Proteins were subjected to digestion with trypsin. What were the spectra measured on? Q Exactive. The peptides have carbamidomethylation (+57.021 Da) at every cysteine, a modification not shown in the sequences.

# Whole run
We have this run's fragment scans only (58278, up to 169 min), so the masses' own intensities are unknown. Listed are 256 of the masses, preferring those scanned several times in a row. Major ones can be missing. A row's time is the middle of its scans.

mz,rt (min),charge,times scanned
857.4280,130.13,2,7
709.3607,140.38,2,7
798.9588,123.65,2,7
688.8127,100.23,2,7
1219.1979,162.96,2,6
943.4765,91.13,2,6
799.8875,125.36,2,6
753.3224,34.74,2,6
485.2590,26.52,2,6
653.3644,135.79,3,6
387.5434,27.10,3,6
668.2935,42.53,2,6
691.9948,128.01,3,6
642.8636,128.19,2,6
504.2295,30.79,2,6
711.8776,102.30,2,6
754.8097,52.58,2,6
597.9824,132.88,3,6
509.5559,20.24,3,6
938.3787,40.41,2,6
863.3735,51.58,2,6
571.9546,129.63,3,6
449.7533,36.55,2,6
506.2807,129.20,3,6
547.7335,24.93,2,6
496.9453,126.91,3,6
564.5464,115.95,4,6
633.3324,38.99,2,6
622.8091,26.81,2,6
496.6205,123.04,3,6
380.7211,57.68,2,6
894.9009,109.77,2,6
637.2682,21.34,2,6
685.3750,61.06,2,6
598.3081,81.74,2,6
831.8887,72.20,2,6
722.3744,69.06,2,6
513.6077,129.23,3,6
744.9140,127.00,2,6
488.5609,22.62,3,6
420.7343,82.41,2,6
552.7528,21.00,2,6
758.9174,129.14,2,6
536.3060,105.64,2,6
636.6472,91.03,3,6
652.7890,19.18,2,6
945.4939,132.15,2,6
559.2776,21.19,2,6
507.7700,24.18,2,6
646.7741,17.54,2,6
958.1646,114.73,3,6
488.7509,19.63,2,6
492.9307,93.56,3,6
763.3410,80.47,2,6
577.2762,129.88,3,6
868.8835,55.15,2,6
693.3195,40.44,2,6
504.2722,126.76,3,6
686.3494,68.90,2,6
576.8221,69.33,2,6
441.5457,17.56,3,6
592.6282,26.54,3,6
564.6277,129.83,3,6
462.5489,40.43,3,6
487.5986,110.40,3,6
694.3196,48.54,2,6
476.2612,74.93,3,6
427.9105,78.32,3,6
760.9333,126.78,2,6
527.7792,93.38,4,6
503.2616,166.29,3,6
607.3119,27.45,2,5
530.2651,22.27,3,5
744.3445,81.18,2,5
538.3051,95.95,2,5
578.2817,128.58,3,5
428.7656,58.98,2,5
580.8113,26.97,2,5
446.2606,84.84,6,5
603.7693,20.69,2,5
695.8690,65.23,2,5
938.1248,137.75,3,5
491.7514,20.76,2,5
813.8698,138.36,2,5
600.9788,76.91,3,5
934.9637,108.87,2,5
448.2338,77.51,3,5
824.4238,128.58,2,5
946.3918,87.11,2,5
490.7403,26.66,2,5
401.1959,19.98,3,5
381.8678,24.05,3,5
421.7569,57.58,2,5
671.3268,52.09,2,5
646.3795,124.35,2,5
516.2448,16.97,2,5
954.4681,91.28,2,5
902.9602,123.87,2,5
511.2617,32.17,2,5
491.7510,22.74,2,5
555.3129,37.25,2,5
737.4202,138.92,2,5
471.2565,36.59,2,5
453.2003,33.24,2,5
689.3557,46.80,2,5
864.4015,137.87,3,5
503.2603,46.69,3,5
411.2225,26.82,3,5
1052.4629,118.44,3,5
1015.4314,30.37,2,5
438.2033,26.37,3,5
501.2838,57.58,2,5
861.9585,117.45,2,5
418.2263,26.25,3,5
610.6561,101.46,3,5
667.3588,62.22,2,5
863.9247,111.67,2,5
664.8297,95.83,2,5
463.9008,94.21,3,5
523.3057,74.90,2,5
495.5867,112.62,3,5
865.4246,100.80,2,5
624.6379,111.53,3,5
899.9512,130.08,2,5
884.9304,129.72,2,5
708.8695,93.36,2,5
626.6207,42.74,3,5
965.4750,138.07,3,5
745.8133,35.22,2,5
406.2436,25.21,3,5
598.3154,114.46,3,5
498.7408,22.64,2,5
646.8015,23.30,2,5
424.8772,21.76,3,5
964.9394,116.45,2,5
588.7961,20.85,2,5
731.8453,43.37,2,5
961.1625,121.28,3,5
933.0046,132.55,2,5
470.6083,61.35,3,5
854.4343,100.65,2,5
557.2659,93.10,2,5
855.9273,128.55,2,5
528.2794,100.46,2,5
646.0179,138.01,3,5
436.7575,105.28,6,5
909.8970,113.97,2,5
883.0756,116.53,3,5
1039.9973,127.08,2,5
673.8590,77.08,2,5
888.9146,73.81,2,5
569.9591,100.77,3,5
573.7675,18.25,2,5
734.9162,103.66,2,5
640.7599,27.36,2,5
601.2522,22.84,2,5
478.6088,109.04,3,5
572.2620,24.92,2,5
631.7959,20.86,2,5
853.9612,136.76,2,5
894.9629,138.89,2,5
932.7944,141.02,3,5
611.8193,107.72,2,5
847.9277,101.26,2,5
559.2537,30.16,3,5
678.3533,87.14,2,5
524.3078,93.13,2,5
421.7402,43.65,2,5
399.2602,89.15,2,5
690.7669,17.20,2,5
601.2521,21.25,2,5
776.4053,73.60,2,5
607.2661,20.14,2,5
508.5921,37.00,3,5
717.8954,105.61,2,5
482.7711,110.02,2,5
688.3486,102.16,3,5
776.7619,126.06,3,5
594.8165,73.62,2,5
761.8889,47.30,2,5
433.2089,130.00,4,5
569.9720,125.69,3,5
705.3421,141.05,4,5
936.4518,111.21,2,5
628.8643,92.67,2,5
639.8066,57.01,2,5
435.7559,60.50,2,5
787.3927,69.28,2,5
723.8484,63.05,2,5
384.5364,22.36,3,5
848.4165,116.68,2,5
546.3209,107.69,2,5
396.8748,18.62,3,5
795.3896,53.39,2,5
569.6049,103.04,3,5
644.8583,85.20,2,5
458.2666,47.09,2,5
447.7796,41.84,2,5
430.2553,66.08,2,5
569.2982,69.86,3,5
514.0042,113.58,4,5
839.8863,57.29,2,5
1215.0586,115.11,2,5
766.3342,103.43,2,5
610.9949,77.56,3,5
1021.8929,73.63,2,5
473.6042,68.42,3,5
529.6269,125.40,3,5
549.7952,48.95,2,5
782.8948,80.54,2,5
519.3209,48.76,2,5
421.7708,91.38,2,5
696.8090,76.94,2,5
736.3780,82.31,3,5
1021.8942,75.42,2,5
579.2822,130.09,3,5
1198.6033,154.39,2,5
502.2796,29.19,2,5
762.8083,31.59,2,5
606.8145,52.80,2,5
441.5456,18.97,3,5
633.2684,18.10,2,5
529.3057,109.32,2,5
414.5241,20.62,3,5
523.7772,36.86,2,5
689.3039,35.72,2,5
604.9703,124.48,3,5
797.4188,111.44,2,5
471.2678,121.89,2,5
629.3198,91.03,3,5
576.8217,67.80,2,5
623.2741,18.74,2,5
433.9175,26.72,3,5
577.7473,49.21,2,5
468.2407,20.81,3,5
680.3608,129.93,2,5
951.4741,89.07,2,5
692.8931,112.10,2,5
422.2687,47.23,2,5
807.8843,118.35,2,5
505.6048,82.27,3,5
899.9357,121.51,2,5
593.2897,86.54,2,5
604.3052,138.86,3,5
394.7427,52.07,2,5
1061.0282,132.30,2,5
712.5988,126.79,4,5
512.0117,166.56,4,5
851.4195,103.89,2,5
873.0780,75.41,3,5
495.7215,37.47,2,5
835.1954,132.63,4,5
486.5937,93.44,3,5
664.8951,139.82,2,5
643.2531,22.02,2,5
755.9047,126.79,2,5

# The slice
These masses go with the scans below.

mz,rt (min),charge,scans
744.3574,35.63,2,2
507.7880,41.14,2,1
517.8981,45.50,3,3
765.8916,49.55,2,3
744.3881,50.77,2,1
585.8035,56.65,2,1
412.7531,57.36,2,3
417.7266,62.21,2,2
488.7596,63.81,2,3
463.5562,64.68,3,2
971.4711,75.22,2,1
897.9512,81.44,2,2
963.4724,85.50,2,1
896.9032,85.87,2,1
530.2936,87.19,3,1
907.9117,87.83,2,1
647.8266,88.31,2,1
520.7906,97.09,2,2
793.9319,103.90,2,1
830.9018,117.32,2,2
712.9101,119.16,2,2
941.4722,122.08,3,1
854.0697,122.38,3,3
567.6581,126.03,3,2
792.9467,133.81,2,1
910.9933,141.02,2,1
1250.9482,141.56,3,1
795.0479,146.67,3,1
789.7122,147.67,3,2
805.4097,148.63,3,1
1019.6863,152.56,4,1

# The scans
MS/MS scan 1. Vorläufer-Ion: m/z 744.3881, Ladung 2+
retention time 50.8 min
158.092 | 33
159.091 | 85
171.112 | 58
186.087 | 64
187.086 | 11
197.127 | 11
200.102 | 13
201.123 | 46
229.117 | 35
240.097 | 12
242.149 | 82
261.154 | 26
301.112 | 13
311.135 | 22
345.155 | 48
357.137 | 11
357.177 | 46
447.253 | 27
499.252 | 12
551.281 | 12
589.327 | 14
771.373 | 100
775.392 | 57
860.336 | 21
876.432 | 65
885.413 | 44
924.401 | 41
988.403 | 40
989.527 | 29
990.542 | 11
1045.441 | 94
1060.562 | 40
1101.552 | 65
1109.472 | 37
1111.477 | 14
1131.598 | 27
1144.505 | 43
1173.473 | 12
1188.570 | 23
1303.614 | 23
Peaks accounted for:
261.154: y2
447.253: y4
589.327: y6
775.392: y8
876.432: y9
989.527: y10
1060.562: y11
1131.598: y12
229.117: b2
357.177: b3
499.252: b5
201.123: a2
Top hit: VEQAALTGEAASVNK
Probability: 99%

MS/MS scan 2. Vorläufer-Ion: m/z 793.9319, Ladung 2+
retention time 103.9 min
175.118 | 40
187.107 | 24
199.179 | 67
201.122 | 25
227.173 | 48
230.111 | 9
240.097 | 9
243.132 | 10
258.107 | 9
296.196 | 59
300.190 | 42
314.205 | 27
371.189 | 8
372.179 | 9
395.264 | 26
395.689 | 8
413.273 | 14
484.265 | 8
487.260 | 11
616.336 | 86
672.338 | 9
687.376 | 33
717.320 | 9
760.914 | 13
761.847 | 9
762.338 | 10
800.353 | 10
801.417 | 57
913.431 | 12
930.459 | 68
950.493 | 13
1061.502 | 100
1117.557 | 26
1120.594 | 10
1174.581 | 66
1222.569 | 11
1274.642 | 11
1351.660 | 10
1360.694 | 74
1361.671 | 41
Peaks accounted for:
175.118: y1
616.336: y6
687.376: y7
801.417: y8
930.459: y9
1061.502: y10
1174.581: y11
227.173: b2
314.205: b3
413.273: b4
913.431: y9-NH3
672.338: y13-NH3++
296.196: b3-H2O
395.264: b4-H2O
199.179: a2
187.107: internal SV
201.122: internal IS
300.190: internal ISV
Top hit: IISVLMENAPGSLSR
Probability: 99%

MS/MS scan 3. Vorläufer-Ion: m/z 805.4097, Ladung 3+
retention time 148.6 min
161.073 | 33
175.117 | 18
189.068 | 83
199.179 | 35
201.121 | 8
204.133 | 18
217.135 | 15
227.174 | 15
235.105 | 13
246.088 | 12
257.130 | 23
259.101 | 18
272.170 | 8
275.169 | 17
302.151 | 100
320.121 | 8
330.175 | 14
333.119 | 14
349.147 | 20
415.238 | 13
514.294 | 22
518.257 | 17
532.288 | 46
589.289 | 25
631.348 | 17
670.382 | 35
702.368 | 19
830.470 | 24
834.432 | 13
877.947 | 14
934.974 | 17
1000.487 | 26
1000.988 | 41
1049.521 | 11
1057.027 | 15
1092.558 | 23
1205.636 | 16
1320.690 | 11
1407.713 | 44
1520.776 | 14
Peaks accounted for: none made
Top hit: unidentified

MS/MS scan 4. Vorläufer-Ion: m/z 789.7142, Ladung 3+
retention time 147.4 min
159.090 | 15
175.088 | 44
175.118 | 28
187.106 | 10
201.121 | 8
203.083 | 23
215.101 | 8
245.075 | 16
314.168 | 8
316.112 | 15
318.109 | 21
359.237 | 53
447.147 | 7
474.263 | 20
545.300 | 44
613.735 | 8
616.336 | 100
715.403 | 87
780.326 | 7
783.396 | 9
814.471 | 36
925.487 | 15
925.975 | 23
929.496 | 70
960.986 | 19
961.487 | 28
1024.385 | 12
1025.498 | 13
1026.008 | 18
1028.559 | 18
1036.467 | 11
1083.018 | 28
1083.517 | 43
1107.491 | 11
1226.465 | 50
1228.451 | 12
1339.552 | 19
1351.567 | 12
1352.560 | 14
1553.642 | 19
Peaks accounted for:
175.118: y1
359.237: y3
474.263: y4
545.300: y5
616.336: y6
715.403: y7
814.471: y8
929.496: y9
1028.559: y10
783.396: y14++
960.986: y18++
1025.498: y19++
1083.018: y20++
203.083: b2
318.109: b3
447.147: b4
1226.465: b11
1339.552: b12
1553.642: b14
175.088: a2
187.106: internal VD-CO
215.101: internal VD
245.075: internal DE
314.168: internal VDV
316.112: internal DEA
159.090: immonium W
961.487: y18++ M+1
1026.008: y19++ M+1
1083.517: y20++ M+1
Top hit: AMDEAGNLTWDLVDVVAADAIR plus a sodium ion in place of a proton (+21.982 Da), site not determined
Probability: 90%

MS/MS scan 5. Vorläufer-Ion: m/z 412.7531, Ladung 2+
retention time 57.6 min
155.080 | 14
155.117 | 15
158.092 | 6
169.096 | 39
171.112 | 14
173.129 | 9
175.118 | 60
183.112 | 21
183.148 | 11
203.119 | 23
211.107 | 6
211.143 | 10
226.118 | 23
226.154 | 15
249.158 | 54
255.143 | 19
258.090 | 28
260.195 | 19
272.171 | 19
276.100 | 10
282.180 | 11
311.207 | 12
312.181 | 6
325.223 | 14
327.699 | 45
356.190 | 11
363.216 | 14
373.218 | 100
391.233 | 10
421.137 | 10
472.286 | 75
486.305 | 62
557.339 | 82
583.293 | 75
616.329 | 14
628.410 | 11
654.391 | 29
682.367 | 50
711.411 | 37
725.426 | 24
Peaks accounted for:
175.118: y1
373.218: y3
486.305: y4
557.339: y5
654.391: y6
327.699: y6++
711.411: y7
171.112: b2
158.092: y1-NH3
356.190: y3-NH3
155.080: internal GP
169.096: internal PA
183.148: internal LP-CO
211.143: internal LP
226.118: internal GPA
282.180: internal PAL
Top hit: LGPALPTR
Probability: 99%

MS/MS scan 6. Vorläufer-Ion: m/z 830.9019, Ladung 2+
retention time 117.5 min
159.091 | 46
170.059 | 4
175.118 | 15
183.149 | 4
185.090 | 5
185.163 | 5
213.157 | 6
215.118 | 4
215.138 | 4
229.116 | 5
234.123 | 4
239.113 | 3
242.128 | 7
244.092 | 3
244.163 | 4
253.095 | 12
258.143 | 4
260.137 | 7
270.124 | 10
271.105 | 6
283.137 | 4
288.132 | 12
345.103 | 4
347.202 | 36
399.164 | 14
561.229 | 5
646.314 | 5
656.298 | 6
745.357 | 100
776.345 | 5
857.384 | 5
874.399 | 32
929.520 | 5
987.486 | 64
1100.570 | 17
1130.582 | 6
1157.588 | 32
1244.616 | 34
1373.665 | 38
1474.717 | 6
Peaks accounted for:
175.118: y1
347.202: y3
745.357: y6
874.399: y7
987.486: y8
1100.570: y9
1157.588: y10
1244.616: y11
1373.665: y12
1474.717: y13
288.132: b2
561.229: b5
857.384: y7-NH3
270.124: b2-H2O
399.164: b3-H2O
656.298: b6-H2O
260.137: a2
258.143: internal SGI
159.091: immonium W
Top hit: WTESGILEPWDTAR
Probability: 99%

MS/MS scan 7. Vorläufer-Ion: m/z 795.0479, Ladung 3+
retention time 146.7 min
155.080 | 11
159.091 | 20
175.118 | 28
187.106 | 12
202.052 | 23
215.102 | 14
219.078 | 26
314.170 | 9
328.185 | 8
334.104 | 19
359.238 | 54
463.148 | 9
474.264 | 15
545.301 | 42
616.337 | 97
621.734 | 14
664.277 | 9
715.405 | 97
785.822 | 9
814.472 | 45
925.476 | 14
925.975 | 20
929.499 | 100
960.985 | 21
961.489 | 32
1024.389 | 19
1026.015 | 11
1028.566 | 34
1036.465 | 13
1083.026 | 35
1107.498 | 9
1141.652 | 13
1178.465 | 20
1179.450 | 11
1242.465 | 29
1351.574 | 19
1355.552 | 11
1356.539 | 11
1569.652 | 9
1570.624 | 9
Compared with scan 4, this peptide measures about 16.00 Da heavier. Shared peaks include scan 4's y5, y6, y7, y8, y9, y10, y18++ and y20++. Moved by the same mass: scan 4's b2 to 219.078, b3 to 334.104, b4 to 463.148, b11 to 1242.465, b12 to 1355.552.
Peaks accounted for:
175.118: y1
359.238: y3
474.264: y4
545.301: y5
616.337: y6
715.405: y7
814.472: y8
929.499: y9
1028.566: y10
1141.652: y11
925.476: y17++
960.985: y18++
1083.026: y20++
219.078: b2
334.104: b3
463.148: b4
1242.465: b11
1355.552: b12
1569.652: b14
155.080: b2-CH4SO
1178.465: b11-CH4SO
187.106: internal VD-CO
215.102: internal VD
314.170: internal VDV
328.185: internal LVD
159.091: immonium W
925.975: y17++ M+1
961.489: y18++ M+1
Top hit: AM[+15.9949]DEAGNLTWDLVDVVAADAIR + a sodium ion in place of a proton (+21.982 Da) (site open)
Probability: 90%

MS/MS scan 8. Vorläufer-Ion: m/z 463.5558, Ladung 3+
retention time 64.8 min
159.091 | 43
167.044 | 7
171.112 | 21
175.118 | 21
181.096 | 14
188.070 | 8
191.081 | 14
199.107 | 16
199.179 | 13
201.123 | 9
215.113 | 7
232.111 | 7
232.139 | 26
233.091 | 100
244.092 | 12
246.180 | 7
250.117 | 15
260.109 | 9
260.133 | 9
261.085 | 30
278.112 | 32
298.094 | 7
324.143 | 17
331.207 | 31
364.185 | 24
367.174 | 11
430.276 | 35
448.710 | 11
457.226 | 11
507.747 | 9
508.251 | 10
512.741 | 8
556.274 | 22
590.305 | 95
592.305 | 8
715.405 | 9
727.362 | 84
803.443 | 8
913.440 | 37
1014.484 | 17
Peaks accounted for: none made
Top hit: none found

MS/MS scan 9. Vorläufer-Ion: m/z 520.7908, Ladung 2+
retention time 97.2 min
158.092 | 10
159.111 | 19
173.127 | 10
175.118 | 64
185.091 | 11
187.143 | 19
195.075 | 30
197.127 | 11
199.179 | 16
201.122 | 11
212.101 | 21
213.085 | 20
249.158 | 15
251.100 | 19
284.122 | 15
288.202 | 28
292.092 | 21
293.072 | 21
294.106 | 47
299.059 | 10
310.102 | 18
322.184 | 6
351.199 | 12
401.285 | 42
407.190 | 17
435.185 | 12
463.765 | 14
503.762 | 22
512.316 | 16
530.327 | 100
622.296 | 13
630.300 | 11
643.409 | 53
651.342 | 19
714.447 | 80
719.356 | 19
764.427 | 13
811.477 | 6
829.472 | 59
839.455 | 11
Peaks accounted for:
175.118: y1
288.202: y2
401.285: y3
530.327: y4
643.409: y5
714.447: y6
829.472: y7
463.765: y8++
212.101: b2
158.092: y1-NH3
512.316: y4-H2O
195.075: b2-NH3
310.102: b3-NH3
185.091: internal PD-CO
213.085: internal PD
284.122: internal PDA
Top hit: NPDALELLR
Probability: 99%

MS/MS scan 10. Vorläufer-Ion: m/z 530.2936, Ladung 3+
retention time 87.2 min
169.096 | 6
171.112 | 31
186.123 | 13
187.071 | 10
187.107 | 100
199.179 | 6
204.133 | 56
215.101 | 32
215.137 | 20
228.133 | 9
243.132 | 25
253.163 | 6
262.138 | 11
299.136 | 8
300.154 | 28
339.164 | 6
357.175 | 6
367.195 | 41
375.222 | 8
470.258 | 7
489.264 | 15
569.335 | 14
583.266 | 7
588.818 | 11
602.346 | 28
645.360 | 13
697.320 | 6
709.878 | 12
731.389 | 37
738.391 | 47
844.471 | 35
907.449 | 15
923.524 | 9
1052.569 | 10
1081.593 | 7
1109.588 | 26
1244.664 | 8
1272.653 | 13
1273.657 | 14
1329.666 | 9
Peaks accounted for:
204.133: y2
367.195: y3
583.266: y5
907.449: y8
588.818: y10++
645.360: y11++
709.878: y12++
738.391: y13++
171.112: b2
300.154: b3
186.123: y2-H2O
187.107: y2-NH3
187.071: internal GE
215.137: internal EI-CO
228.133: internal LN
243.132: internal EI
Top hit: LGEILRPLNSEYGK
Probability: 50%
Alternatives: LGELLRPLNSEYGK [50%]
The I/L forms fit the peaks equally well.

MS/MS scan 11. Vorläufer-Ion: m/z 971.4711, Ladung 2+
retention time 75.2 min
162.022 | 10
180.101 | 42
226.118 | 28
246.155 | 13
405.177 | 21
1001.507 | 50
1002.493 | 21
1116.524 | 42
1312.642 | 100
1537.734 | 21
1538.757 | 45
Peaks accounted for:
246.155: y2
1001.507: y10
1116.524: y11
1312.642: y13
1537.734: y15
405.177: b4
226.118: internal PQ
Top hit: LM[+15.9949]GSPQPVDGVINGADEAR
Probability: 90%

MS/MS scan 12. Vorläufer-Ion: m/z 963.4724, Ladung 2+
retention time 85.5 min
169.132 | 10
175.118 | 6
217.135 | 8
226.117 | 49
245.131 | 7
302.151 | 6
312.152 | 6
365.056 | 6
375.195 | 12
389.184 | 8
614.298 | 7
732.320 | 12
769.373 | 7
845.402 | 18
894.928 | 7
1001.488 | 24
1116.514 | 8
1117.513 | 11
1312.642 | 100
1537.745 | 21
Compared with scan 11, this peptide measures about 16.00 Da lighter. The peaks in common include scan 11's y10, y11, y13 and y15. Shifted by that mass: scan 11's b4 to 389.184.
Peaks accounted for:
175.118: y1
375.195: y3
732.320: y7
845.402: y8
1001.488: y10
1116.514: y11
1312.642: y13
1537.745: y15
769.373: y15++
245.131: b2
302.151: b3
389.184: b4
614.298: b6
217.135: a2
226.117: internal PQ
312.152: internal PVD
1117.513: y11 M+1
Top hit: LMGSPQPVDGVINGADEAR
Probability: 99%

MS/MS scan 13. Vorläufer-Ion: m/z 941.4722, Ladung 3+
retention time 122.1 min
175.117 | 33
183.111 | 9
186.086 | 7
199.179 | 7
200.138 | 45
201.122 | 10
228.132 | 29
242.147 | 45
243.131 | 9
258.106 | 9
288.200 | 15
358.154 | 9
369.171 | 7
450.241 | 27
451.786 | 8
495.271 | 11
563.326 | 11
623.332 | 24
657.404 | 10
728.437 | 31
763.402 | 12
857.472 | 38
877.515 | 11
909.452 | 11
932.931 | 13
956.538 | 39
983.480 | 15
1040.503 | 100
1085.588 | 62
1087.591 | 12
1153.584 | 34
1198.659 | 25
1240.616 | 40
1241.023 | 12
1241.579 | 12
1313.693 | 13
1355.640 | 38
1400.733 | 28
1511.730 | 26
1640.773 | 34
Peaks accounted for:
175.117: y1
450.241: y3
563.326: y4
763.402: y6
983.480: y8
1040.503: y9
1153.584: y10
1240.616: y11
1355.640: y12
1511.730: y14
1640.773: y15
183.111: internal SL-H2O
186.086: internal GGA
200.138: internal LN-CO
201.122: internal SL
228.132: internal LN
242.147: internal IQ
243.131: internal EI
258.106: internal QE
Top hit: IGLNDSGGARIQEGVDSLGGYAEIFQR
Probability: 90%

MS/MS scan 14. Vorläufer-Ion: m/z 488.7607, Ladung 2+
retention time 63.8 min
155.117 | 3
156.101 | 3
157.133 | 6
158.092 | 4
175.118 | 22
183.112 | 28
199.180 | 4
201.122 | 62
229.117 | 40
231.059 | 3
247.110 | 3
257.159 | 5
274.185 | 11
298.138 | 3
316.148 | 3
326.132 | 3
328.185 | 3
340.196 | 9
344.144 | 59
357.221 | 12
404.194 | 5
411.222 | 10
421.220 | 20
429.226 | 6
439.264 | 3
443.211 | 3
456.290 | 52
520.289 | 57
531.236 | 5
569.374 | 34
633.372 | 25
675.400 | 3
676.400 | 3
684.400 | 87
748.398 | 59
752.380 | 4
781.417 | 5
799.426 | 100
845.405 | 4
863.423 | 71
Peaks accounted for:
175.118: y1
274.185: y2
421.220: y3
520.289: y4
633.372: y5
748.398: y6
863.423: y7
229.117: b2
344.144: b3
158.092: y1-NH3
257.159: y2-NH3
357.221: y3-CH4SO
404.194: y3-NH3
456.290: y4-CH4SO
569.374: y5-CH4SO
684.400: y6-CH4SO
799.426: y7-CH4SO
326.132: b3-H2O
201.122: a2
316.148: a3
231.059: internal DD
247.110: internal VM[+15.9949]
328.185: internal DIV
443.211: internal DDIV
Top hit: IDDIVM[+15.9949]VR
Probability: 99%

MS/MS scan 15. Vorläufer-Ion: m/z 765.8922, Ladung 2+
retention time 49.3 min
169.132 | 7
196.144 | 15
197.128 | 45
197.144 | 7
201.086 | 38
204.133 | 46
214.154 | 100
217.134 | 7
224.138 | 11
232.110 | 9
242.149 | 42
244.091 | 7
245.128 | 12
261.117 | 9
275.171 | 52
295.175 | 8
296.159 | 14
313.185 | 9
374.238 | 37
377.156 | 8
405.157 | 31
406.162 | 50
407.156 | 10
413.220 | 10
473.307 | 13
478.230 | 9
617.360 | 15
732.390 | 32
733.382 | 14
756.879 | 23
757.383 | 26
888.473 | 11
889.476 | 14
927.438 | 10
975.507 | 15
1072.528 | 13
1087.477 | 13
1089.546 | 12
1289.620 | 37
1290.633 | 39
Peaks accounted for:
204.133: y2
275.171: y3
374.238: y4
473.307: y5
617.360: y7
732.390: y8
888.473: y10
975.507: y11
1089.546: y12
1289.620: y14
242.149: b2
313.185: b3
1072.528: y12-NH3
224.138: b2-H2O
295.175: b3-H2O
296.159: b3-NH3
214.154: a2
756.879: p-H2O++
757.383: p-NH3++
201.086: internal AE
244.091: internal EN
1290.633: y14 M+1
Top hit: QIAENSGVDGSVVAGK
Probability: 99%

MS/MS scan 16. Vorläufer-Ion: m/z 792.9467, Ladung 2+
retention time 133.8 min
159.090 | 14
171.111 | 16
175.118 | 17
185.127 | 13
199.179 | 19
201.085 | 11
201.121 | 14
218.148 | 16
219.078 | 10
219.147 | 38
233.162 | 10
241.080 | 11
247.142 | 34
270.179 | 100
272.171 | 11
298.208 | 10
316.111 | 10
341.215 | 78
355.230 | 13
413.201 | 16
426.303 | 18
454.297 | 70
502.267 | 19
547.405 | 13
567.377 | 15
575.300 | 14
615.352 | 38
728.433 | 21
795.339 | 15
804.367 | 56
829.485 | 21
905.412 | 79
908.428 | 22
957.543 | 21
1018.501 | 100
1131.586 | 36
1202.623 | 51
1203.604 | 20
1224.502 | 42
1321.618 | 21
Peaks accounted for:
218.148: y2
575.300: y5
804.367: y8
905.412: y9
1018.501: y10
1131.586: y11
1202.623: y12
171.111: b2
270.179: b3
454.297: b5
567.377: b6
201.121: y2-NH3
426.303: a5
185.127: internal IA
298.208: internal IAI
341.215: internal GVIA
Top hit: IGVIAILTGGDEDLAK
Probability: 99%

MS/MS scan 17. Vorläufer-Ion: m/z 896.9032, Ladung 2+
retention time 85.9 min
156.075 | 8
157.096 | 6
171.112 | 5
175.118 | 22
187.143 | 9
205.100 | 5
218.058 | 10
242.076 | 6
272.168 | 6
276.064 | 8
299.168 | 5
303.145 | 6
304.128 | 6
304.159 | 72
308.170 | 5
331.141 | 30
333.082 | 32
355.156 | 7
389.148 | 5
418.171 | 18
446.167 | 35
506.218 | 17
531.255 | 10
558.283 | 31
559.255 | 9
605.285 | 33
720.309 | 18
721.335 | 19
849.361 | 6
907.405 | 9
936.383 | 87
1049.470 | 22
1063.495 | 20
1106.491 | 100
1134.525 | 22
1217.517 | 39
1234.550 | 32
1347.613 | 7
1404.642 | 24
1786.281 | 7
Peaks accounted for:
175.118: y1
304.159: y2
506.218: y4
605.285: y5
720.309: y6
849.361: y7
936.383: y8
1049.470: y9
1106.491: y10
1234.550: y11
1347.613: y12
1404.642: y13
389.148: b3
446.167: b4
559.255: b5
1217.517: y11-NH3
418.171: a4
531.255: a5
171.112: internal GL
218.058: internal CG
276.064: internal DC
299.168: internal GLQ
331.141: internal CGL
333.082: internal DCG
Top hit: IDCGLQGISEDVSDER
Probability: 99%

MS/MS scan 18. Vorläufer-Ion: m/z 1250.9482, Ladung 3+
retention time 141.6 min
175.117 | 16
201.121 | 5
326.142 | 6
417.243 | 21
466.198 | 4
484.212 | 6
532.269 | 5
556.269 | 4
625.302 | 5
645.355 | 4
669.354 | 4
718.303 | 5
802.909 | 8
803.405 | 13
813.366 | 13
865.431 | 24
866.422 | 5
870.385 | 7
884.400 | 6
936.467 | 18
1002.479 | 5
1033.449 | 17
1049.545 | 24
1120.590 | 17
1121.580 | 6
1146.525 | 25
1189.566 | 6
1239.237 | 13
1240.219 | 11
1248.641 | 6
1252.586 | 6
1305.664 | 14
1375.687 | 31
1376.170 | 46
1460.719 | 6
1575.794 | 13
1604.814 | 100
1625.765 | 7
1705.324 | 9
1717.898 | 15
Peaks accounted for:
175.117: y1
417.243: y3
532.269: y4
645.355: y5
865.431: y7
936.467: y8
1049.545: y9
1120.590: y10
1248.641: y11
1305.664: y12
1604.814: y15
802.909: y15++
1717.898: y16
1375.687: y24++
1460.719: y26++
718.303: b9
1625.765: b17
326.142: b5-H2O
484.212: b7-H2O
813.366: b10-H2O
884.400: b11-H2O
556.269: internal PTTGQA
625.302: internal PIYHN
803.405: y15++ M+1
Top hit: GAGSAGTTDIAVPIYHNNMYLPTTGQALAGYLDIER
Probability: 90%

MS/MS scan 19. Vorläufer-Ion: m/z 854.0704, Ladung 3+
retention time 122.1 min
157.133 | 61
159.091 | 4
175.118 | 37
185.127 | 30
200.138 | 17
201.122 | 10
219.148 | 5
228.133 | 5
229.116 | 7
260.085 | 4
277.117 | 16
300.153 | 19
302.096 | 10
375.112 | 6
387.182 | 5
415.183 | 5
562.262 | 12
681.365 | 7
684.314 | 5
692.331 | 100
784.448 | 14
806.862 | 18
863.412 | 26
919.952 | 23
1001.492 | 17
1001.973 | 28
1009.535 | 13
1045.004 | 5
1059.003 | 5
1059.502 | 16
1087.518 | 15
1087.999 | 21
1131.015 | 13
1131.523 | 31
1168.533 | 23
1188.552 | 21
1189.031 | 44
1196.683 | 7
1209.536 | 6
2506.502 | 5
Peaks accounted for:
175.118: y1
692.331: y12++
806.862: y14++
863.412: y15++
919.952: y16++
1001.492: y17++
1059.003: y18++
1087.518: y19++
1131.015: y20++
1188.552: y21++
185.127: b2
300.153: b3
387.182: b4
157.133: a2
200.138: internal LN-CO
201.122: internal LD-CO
228.133: internal LN
229.116: internal LD
260.085: internal DSG
375.112: internal DSGD
1131.523: y20++ M+1
Top hit: ALDSGDYLLNDPFGDRFTTTADR
Probability: 90%

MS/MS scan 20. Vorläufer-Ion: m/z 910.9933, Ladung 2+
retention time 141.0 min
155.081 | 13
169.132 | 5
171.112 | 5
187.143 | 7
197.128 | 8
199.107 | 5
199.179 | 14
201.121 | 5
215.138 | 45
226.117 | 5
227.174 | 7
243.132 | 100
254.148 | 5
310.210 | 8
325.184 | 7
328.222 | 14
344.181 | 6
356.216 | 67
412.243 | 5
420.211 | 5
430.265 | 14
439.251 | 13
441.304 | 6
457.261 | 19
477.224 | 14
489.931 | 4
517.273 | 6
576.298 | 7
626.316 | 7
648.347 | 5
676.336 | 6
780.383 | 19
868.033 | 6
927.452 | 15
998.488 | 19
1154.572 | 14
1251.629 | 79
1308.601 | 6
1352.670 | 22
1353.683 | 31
Peaks accounted for:
420.211: y4
477.224: y5
576.298: y6
780.383: y8
927.452: y9
998.488: y10
1154.572: y12
1251.629: y13
626.316: y13++
1352.670: y14
243.132: b2
356.216: b3
201.121: y2-NH3
215.138: a2
328.222: a3
155.081: internal PG
171.112: internal VA
199.107: internal TP
199.179: internal LI-CO
227.174: internal LI
254.148: internal PGV
325.184: internal PGVA
457.261: internal ELIT
1353.683: y14 M+1
Top hit: IELITPGVAFGFVGSDAK
Probability: 99%

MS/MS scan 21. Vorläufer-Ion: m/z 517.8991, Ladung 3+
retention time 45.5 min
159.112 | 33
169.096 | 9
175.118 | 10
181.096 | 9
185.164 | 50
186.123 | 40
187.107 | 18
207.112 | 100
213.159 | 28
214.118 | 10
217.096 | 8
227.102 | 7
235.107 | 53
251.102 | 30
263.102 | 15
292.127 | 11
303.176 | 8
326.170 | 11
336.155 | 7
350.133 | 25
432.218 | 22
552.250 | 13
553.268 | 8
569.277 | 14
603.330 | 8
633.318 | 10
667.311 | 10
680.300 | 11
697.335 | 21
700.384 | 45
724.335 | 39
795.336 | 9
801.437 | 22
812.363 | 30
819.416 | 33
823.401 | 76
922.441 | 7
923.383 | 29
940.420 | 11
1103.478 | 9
Peaks accounted for:
432.218: y4
569.277: y5
697.335: y7
812.363: y8
940.420: y9
1103.478: y10
552.250: y10++
187.107: b2
795.336: y8-NH3
923.383: y9-NH3
169.096: b2-H2O
159.112: a2
350.133: internal SFD
Top hit: VSFDYQDGAHGNNK
Probability: 99%

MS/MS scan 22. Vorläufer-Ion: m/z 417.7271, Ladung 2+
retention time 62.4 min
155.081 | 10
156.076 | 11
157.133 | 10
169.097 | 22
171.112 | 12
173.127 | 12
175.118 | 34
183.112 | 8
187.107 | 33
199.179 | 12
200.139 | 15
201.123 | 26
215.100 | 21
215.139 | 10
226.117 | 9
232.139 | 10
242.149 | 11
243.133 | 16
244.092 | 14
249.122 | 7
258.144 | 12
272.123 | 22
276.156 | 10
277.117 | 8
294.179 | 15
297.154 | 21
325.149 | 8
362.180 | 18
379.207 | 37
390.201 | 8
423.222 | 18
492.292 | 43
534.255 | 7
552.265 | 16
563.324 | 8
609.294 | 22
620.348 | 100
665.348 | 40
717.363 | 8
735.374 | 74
Peaks accounted for:
175.118: y1
232.139: y2
379.207: y3
492.292: y4
563.324: y5
620.348: y6
735.374: y7
215.100: b2
272.123: b3
362.180: y3-NH3
717.363: y7-H2O
325.149: b4-H2O
187.107: a2
242.149: internal GAI
244.092: internal DGA
Top hit: VDGAIFGR
Probability: 99%

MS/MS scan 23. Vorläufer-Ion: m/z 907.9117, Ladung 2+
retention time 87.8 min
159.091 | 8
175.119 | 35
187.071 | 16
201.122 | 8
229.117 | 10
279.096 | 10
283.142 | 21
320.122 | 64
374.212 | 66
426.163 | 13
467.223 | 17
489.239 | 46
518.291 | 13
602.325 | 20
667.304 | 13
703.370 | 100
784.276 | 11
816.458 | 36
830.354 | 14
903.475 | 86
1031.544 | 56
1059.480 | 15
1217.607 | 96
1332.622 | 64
Peaks accounted for:
175.119: y1
374.212: y3
489.239: y4
602.325: y5
703.370: y6
816.458: y7
903.475: y8
1031.544: y9
1217.607: y11
1332.622: y12
320.122: b3
784.276: b7
187.071: internal GE
201.122: internal SI
229.117: internal LD
279.096: internal YD
426.163: internal DFY
Top hit: GDFYDGEQSITLDQAR
Probability: 99%

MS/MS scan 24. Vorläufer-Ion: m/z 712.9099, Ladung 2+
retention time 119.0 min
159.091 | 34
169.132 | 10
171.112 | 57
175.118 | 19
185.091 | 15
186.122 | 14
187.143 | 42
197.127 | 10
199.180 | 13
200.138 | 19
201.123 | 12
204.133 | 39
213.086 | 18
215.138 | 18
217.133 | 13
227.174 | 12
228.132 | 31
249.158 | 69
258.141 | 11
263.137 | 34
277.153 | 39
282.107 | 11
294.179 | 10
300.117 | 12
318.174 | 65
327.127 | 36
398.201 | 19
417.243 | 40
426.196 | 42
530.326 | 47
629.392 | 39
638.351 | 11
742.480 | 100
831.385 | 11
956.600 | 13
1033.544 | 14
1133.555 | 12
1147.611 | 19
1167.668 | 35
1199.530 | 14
Peaks accounted for:
204.133: y2
318.174: y3
417.243: y4
530.326: y5
629.392: y6
742.480: y7
1167.668: y11
171.112: b2
258.141: b3
186.122: y2-H2O
282.107: internal SPD-H2O
300.117: internal SPD
327.127: internal PDN
426.196: internal PDNV
638.351: internal PDNVLV
Top hit: GLSPDNVLVLVNGK
Probability: 99%

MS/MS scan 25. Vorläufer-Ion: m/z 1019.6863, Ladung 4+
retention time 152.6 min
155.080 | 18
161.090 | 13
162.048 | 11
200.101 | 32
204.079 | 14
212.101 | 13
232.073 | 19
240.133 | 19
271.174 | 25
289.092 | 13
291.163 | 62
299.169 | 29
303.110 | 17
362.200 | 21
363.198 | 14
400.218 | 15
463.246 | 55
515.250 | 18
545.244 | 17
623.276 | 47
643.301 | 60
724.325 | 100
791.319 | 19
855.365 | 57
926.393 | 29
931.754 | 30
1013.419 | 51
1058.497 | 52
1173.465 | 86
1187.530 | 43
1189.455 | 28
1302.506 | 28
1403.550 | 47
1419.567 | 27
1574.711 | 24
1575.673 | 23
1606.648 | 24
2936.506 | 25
Peaks accounted for: none made
Top hit: no confident match

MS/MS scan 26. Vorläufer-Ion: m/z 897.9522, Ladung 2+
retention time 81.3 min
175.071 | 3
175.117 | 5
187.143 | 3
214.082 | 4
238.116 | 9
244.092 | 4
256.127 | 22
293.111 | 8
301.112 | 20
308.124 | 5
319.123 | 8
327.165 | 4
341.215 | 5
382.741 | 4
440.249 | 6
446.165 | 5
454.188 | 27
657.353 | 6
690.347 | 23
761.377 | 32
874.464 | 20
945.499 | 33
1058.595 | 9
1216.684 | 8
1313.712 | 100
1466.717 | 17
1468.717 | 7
Peaks accounted for:
175.117: y1
690.347: y6
761.377: y7
874.464: y8
945.499: y9
1058.595: y10
1216.684: y12
1313.712: y13
657.353: y13++
175.071: b2
319.123: b4
244.092: b3-H2O
301.112: b4-H2O
238.116: internal PGT-H2O
256.127: internal PGT
308.124: internal SGY
440.249: internal PGTIA
Top hit: SSSGYPGTIALASNNSIR
Probability: 99%

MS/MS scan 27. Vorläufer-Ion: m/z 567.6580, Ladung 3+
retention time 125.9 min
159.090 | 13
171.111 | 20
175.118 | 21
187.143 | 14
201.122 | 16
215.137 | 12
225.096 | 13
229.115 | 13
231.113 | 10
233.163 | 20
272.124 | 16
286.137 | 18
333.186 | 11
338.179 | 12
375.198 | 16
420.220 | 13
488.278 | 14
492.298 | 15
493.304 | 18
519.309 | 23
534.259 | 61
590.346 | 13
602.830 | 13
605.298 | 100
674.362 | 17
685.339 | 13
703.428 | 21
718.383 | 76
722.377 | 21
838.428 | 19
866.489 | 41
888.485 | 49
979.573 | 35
Peaks accounted for:
519.309: y5
590.346: y6
703.428: y7
866.489: y8
979.573: y9
171.111: b2
286.137: b3
722.377: b7
272.124: internal GDV
338.179: internal LSH
Top hit: LGDVLSHLYLASATLK
Probability: 90%

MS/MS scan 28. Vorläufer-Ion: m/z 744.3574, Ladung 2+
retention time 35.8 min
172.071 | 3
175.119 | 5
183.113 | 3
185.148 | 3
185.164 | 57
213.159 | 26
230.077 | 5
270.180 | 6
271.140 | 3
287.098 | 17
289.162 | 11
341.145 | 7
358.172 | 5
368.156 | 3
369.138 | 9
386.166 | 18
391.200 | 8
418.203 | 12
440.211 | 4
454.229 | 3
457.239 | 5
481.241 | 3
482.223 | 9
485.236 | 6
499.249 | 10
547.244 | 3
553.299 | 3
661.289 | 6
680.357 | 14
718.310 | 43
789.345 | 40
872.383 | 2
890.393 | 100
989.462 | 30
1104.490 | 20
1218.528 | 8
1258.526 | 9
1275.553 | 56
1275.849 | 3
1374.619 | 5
Peaks accounted for:
175.119: y1
289.162: y3
418.203: y4
547.244: y5
661.289: y6
718.310: y7
789.345: y8
890.393: y9
989.462: y10
1104.490: y11
1218.528: y12
1275.553: y13
1374.619: y14
213.159: b2
270.180: b3
499.249: b5
872.383: y9-H2O
1258.526: y13-NH3
481.241: b5-H2O
482.223: b5-NH3
185.164: a2
172.071: internal GN
230.077: internal ND
271.140: internal VGN
287.098: internal GND
386.166: internal VGND
Top hit: IVGNDVTAGNEEGGR
Probability: 99%

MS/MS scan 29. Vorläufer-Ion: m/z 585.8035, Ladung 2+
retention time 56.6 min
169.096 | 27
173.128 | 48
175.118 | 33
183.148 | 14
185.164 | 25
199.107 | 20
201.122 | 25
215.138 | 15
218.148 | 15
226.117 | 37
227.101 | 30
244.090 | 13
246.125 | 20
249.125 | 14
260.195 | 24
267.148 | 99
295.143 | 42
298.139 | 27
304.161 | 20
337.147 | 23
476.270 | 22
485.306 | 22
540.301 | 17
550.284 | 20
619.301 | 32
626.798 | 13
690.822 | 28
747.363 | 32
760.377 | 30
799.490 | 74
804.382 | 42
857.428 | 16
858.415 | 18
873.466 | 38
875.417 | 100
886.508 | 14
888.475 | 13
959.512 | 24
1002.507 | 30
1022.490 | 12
Peaks accounted for:
218.148: y2
760.377: y7
873.466: y8
1002.507: y9
550.284: y10++
169.096: b2
298.139: b3
201.122: y2-NH3
Top hit: APEINDELAAK
Probability: 99%

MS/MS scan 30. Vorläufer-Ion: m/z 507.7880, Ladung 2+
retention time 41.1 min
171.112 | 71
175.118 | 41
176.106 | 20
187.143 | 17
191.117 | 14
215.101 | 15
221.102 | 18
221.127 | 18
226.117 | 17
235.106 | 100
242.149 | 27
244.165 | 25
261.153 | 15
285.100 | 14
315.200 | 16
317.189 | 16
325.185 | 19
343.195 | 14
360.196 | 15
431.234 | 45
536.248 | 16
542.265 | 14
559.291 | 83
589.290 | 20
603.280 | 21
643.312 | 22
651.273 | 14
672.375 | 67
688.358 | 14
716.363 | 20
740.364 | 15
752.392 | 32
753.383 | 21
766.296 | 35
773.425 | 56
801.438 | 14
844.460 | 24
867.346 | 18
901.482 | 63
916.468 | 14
Peaks accounted for:
175.118: y1
317.189: y3
431.234: y4
559.291: y5
672.375: y6
773.425: y7
844.460: y8
901.482: y9
171.112: b2
242.149: b3
343.195: b4
542.265: y5-NH3
325.185: b4-H2O
752.392: b8-NH3
315.200: a4
Top hit: LGATLQNAAR
Probability: 99%

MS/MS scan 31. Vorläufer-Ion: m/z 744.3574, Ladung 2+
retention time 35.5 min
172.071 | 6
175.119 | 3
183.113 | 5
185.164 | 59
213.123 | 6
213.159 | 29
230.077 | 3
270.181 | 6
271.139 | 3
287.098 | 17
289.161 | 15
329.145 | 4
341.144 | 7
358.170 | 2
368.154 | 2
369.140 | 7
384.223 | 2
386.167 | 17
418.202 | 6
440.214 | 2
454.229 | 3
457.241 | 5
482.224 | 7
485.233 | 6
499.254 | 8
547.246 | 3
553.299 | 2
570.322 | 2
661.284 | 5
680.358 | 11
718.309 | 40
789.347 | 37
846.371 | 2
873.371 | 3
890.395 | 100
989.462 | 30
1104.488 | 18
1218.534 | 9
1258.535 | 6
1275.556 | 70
Same precursor as scan 28 and at about the same time. Recurring here: scan 28's y6, y7, y8, y9, y10, y11, y12 and y13.
Peaks accounted for:
175.119: y1
289.161: y3
418.202: y4
547.246: y5
661.284: y6
718.309: y7
789.347: y8
890.395: y9
989.462: y10
1104.488: y11
1218.534: y12
1275.556: y13
213.159: b2
270.181: b3
384.223: b4
499.254: b5
386.167: y8-H2O++
873.371: y9-NH3
1258.535: y13-NH3
482.224: b5-NH3
185.164: a2
172.071: internal GN
230.077: internal ND
271.139: internal VGN
287.098: internal GND
329.145: internal NDV
Top hit: IVGNDVTAGNEEGGR
Probability: 99%

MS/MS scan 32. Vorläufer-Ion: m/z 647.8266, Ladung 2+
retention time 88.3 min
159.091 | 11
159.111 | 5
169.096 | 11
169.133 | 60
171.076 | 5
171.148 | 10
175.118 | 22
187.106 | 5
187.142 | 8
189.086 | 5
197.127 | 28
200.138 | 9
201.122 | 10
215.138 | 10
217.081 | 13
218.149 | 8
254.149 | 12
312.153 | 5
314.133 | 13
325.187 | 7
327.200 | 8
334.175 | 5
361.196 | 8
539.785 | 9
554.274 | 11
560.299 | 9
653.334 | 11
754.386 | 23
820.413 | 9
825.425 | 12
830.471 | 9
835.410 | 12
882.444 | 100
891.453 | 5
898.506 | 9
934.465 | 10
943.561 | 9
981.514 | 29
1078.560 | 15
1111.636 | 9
Peaks accounted for:
175.118: y1
554.274: y4
653.334: y5
754.386: y6
825.425: y7
882.444: y8
981.514: y9
1078.560: y10
539.785: y10++
217.081: b2
314.133: b3
189.086: a2
169.133: internal PV-CO
197.127: internal PV
201.122: internal TV
254.149: internal PVG
312.153: internal DPV
325.187: internal PVGA
Top hit: TDPVGATVMFTR
Probability: 99%

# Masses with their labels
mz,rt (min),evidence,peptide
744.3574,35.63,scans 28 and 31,IVGNDVTAGNEEGGR
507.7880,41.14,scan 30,LGATLQNAAR
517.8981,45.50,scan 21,VSFDYQDGAHGNNK
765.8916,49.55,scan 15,QIAENSGVDGSVVAGK
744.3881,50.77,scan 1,VEQAALTGEAASVNK
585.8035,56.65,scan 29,APEINDELAAK
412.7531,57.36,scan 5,LGPALPTR
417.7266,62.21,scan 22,VDGAIFGR
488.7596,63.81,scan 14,IDDIVM[+15.9949]VR
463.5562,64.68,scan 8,unassigned
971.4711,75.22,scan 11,LM[+15.9949]GSPQPVDGVINGADEAR
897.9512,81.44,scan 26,SSSGYPGTIALASNNSIR
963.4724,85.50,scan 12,LMGSPQPVDGVINGADEAR
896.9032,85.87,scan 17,IDCGLQGISEDVSDER
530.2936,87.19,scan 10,LGEILRPLNSEYGK (I or L uncertain)
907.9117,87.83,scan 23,GDFYDGEQSITLDQAR
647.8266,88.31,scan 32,TDPVGATVMFTR
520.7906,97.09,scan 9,NPDALELLR
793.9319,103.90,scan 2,IISVLMENAPGSLSR
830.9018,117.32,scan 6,WTESGILEPWDTAR
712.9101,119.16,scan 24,GLSPDNVLVLVNGK
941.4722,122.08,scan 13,IGLNDSGGARIQEGVDSLGGYAEIFQR
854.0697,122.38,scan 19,ALDSGDYLLNDPFGDRFTTTADR
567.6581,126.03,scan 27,LGDVLSHLYLASATLK
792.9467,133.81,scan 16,IGVIAILTGGDEDLAK
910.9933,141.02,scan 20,IELITPGVAFGFVGSDAK
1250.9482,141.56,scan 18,GAGSAGTTDIAVPIYHNNMYLPTTGQALAGYLDIER
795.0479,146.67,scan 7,"AM[+15.9949]DEAGNLTWDLVDVVAADAIR plus a sodium ion in place of a proton (+21.982 Da), site not determined"
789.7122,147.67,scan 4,"AMDEAGNLTWDLVDVVAADAIR plus a sodium ion in place of a proton (+21.982 Da), site not determined"
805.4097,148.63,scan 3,unassigned
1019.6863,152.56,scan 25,unassigned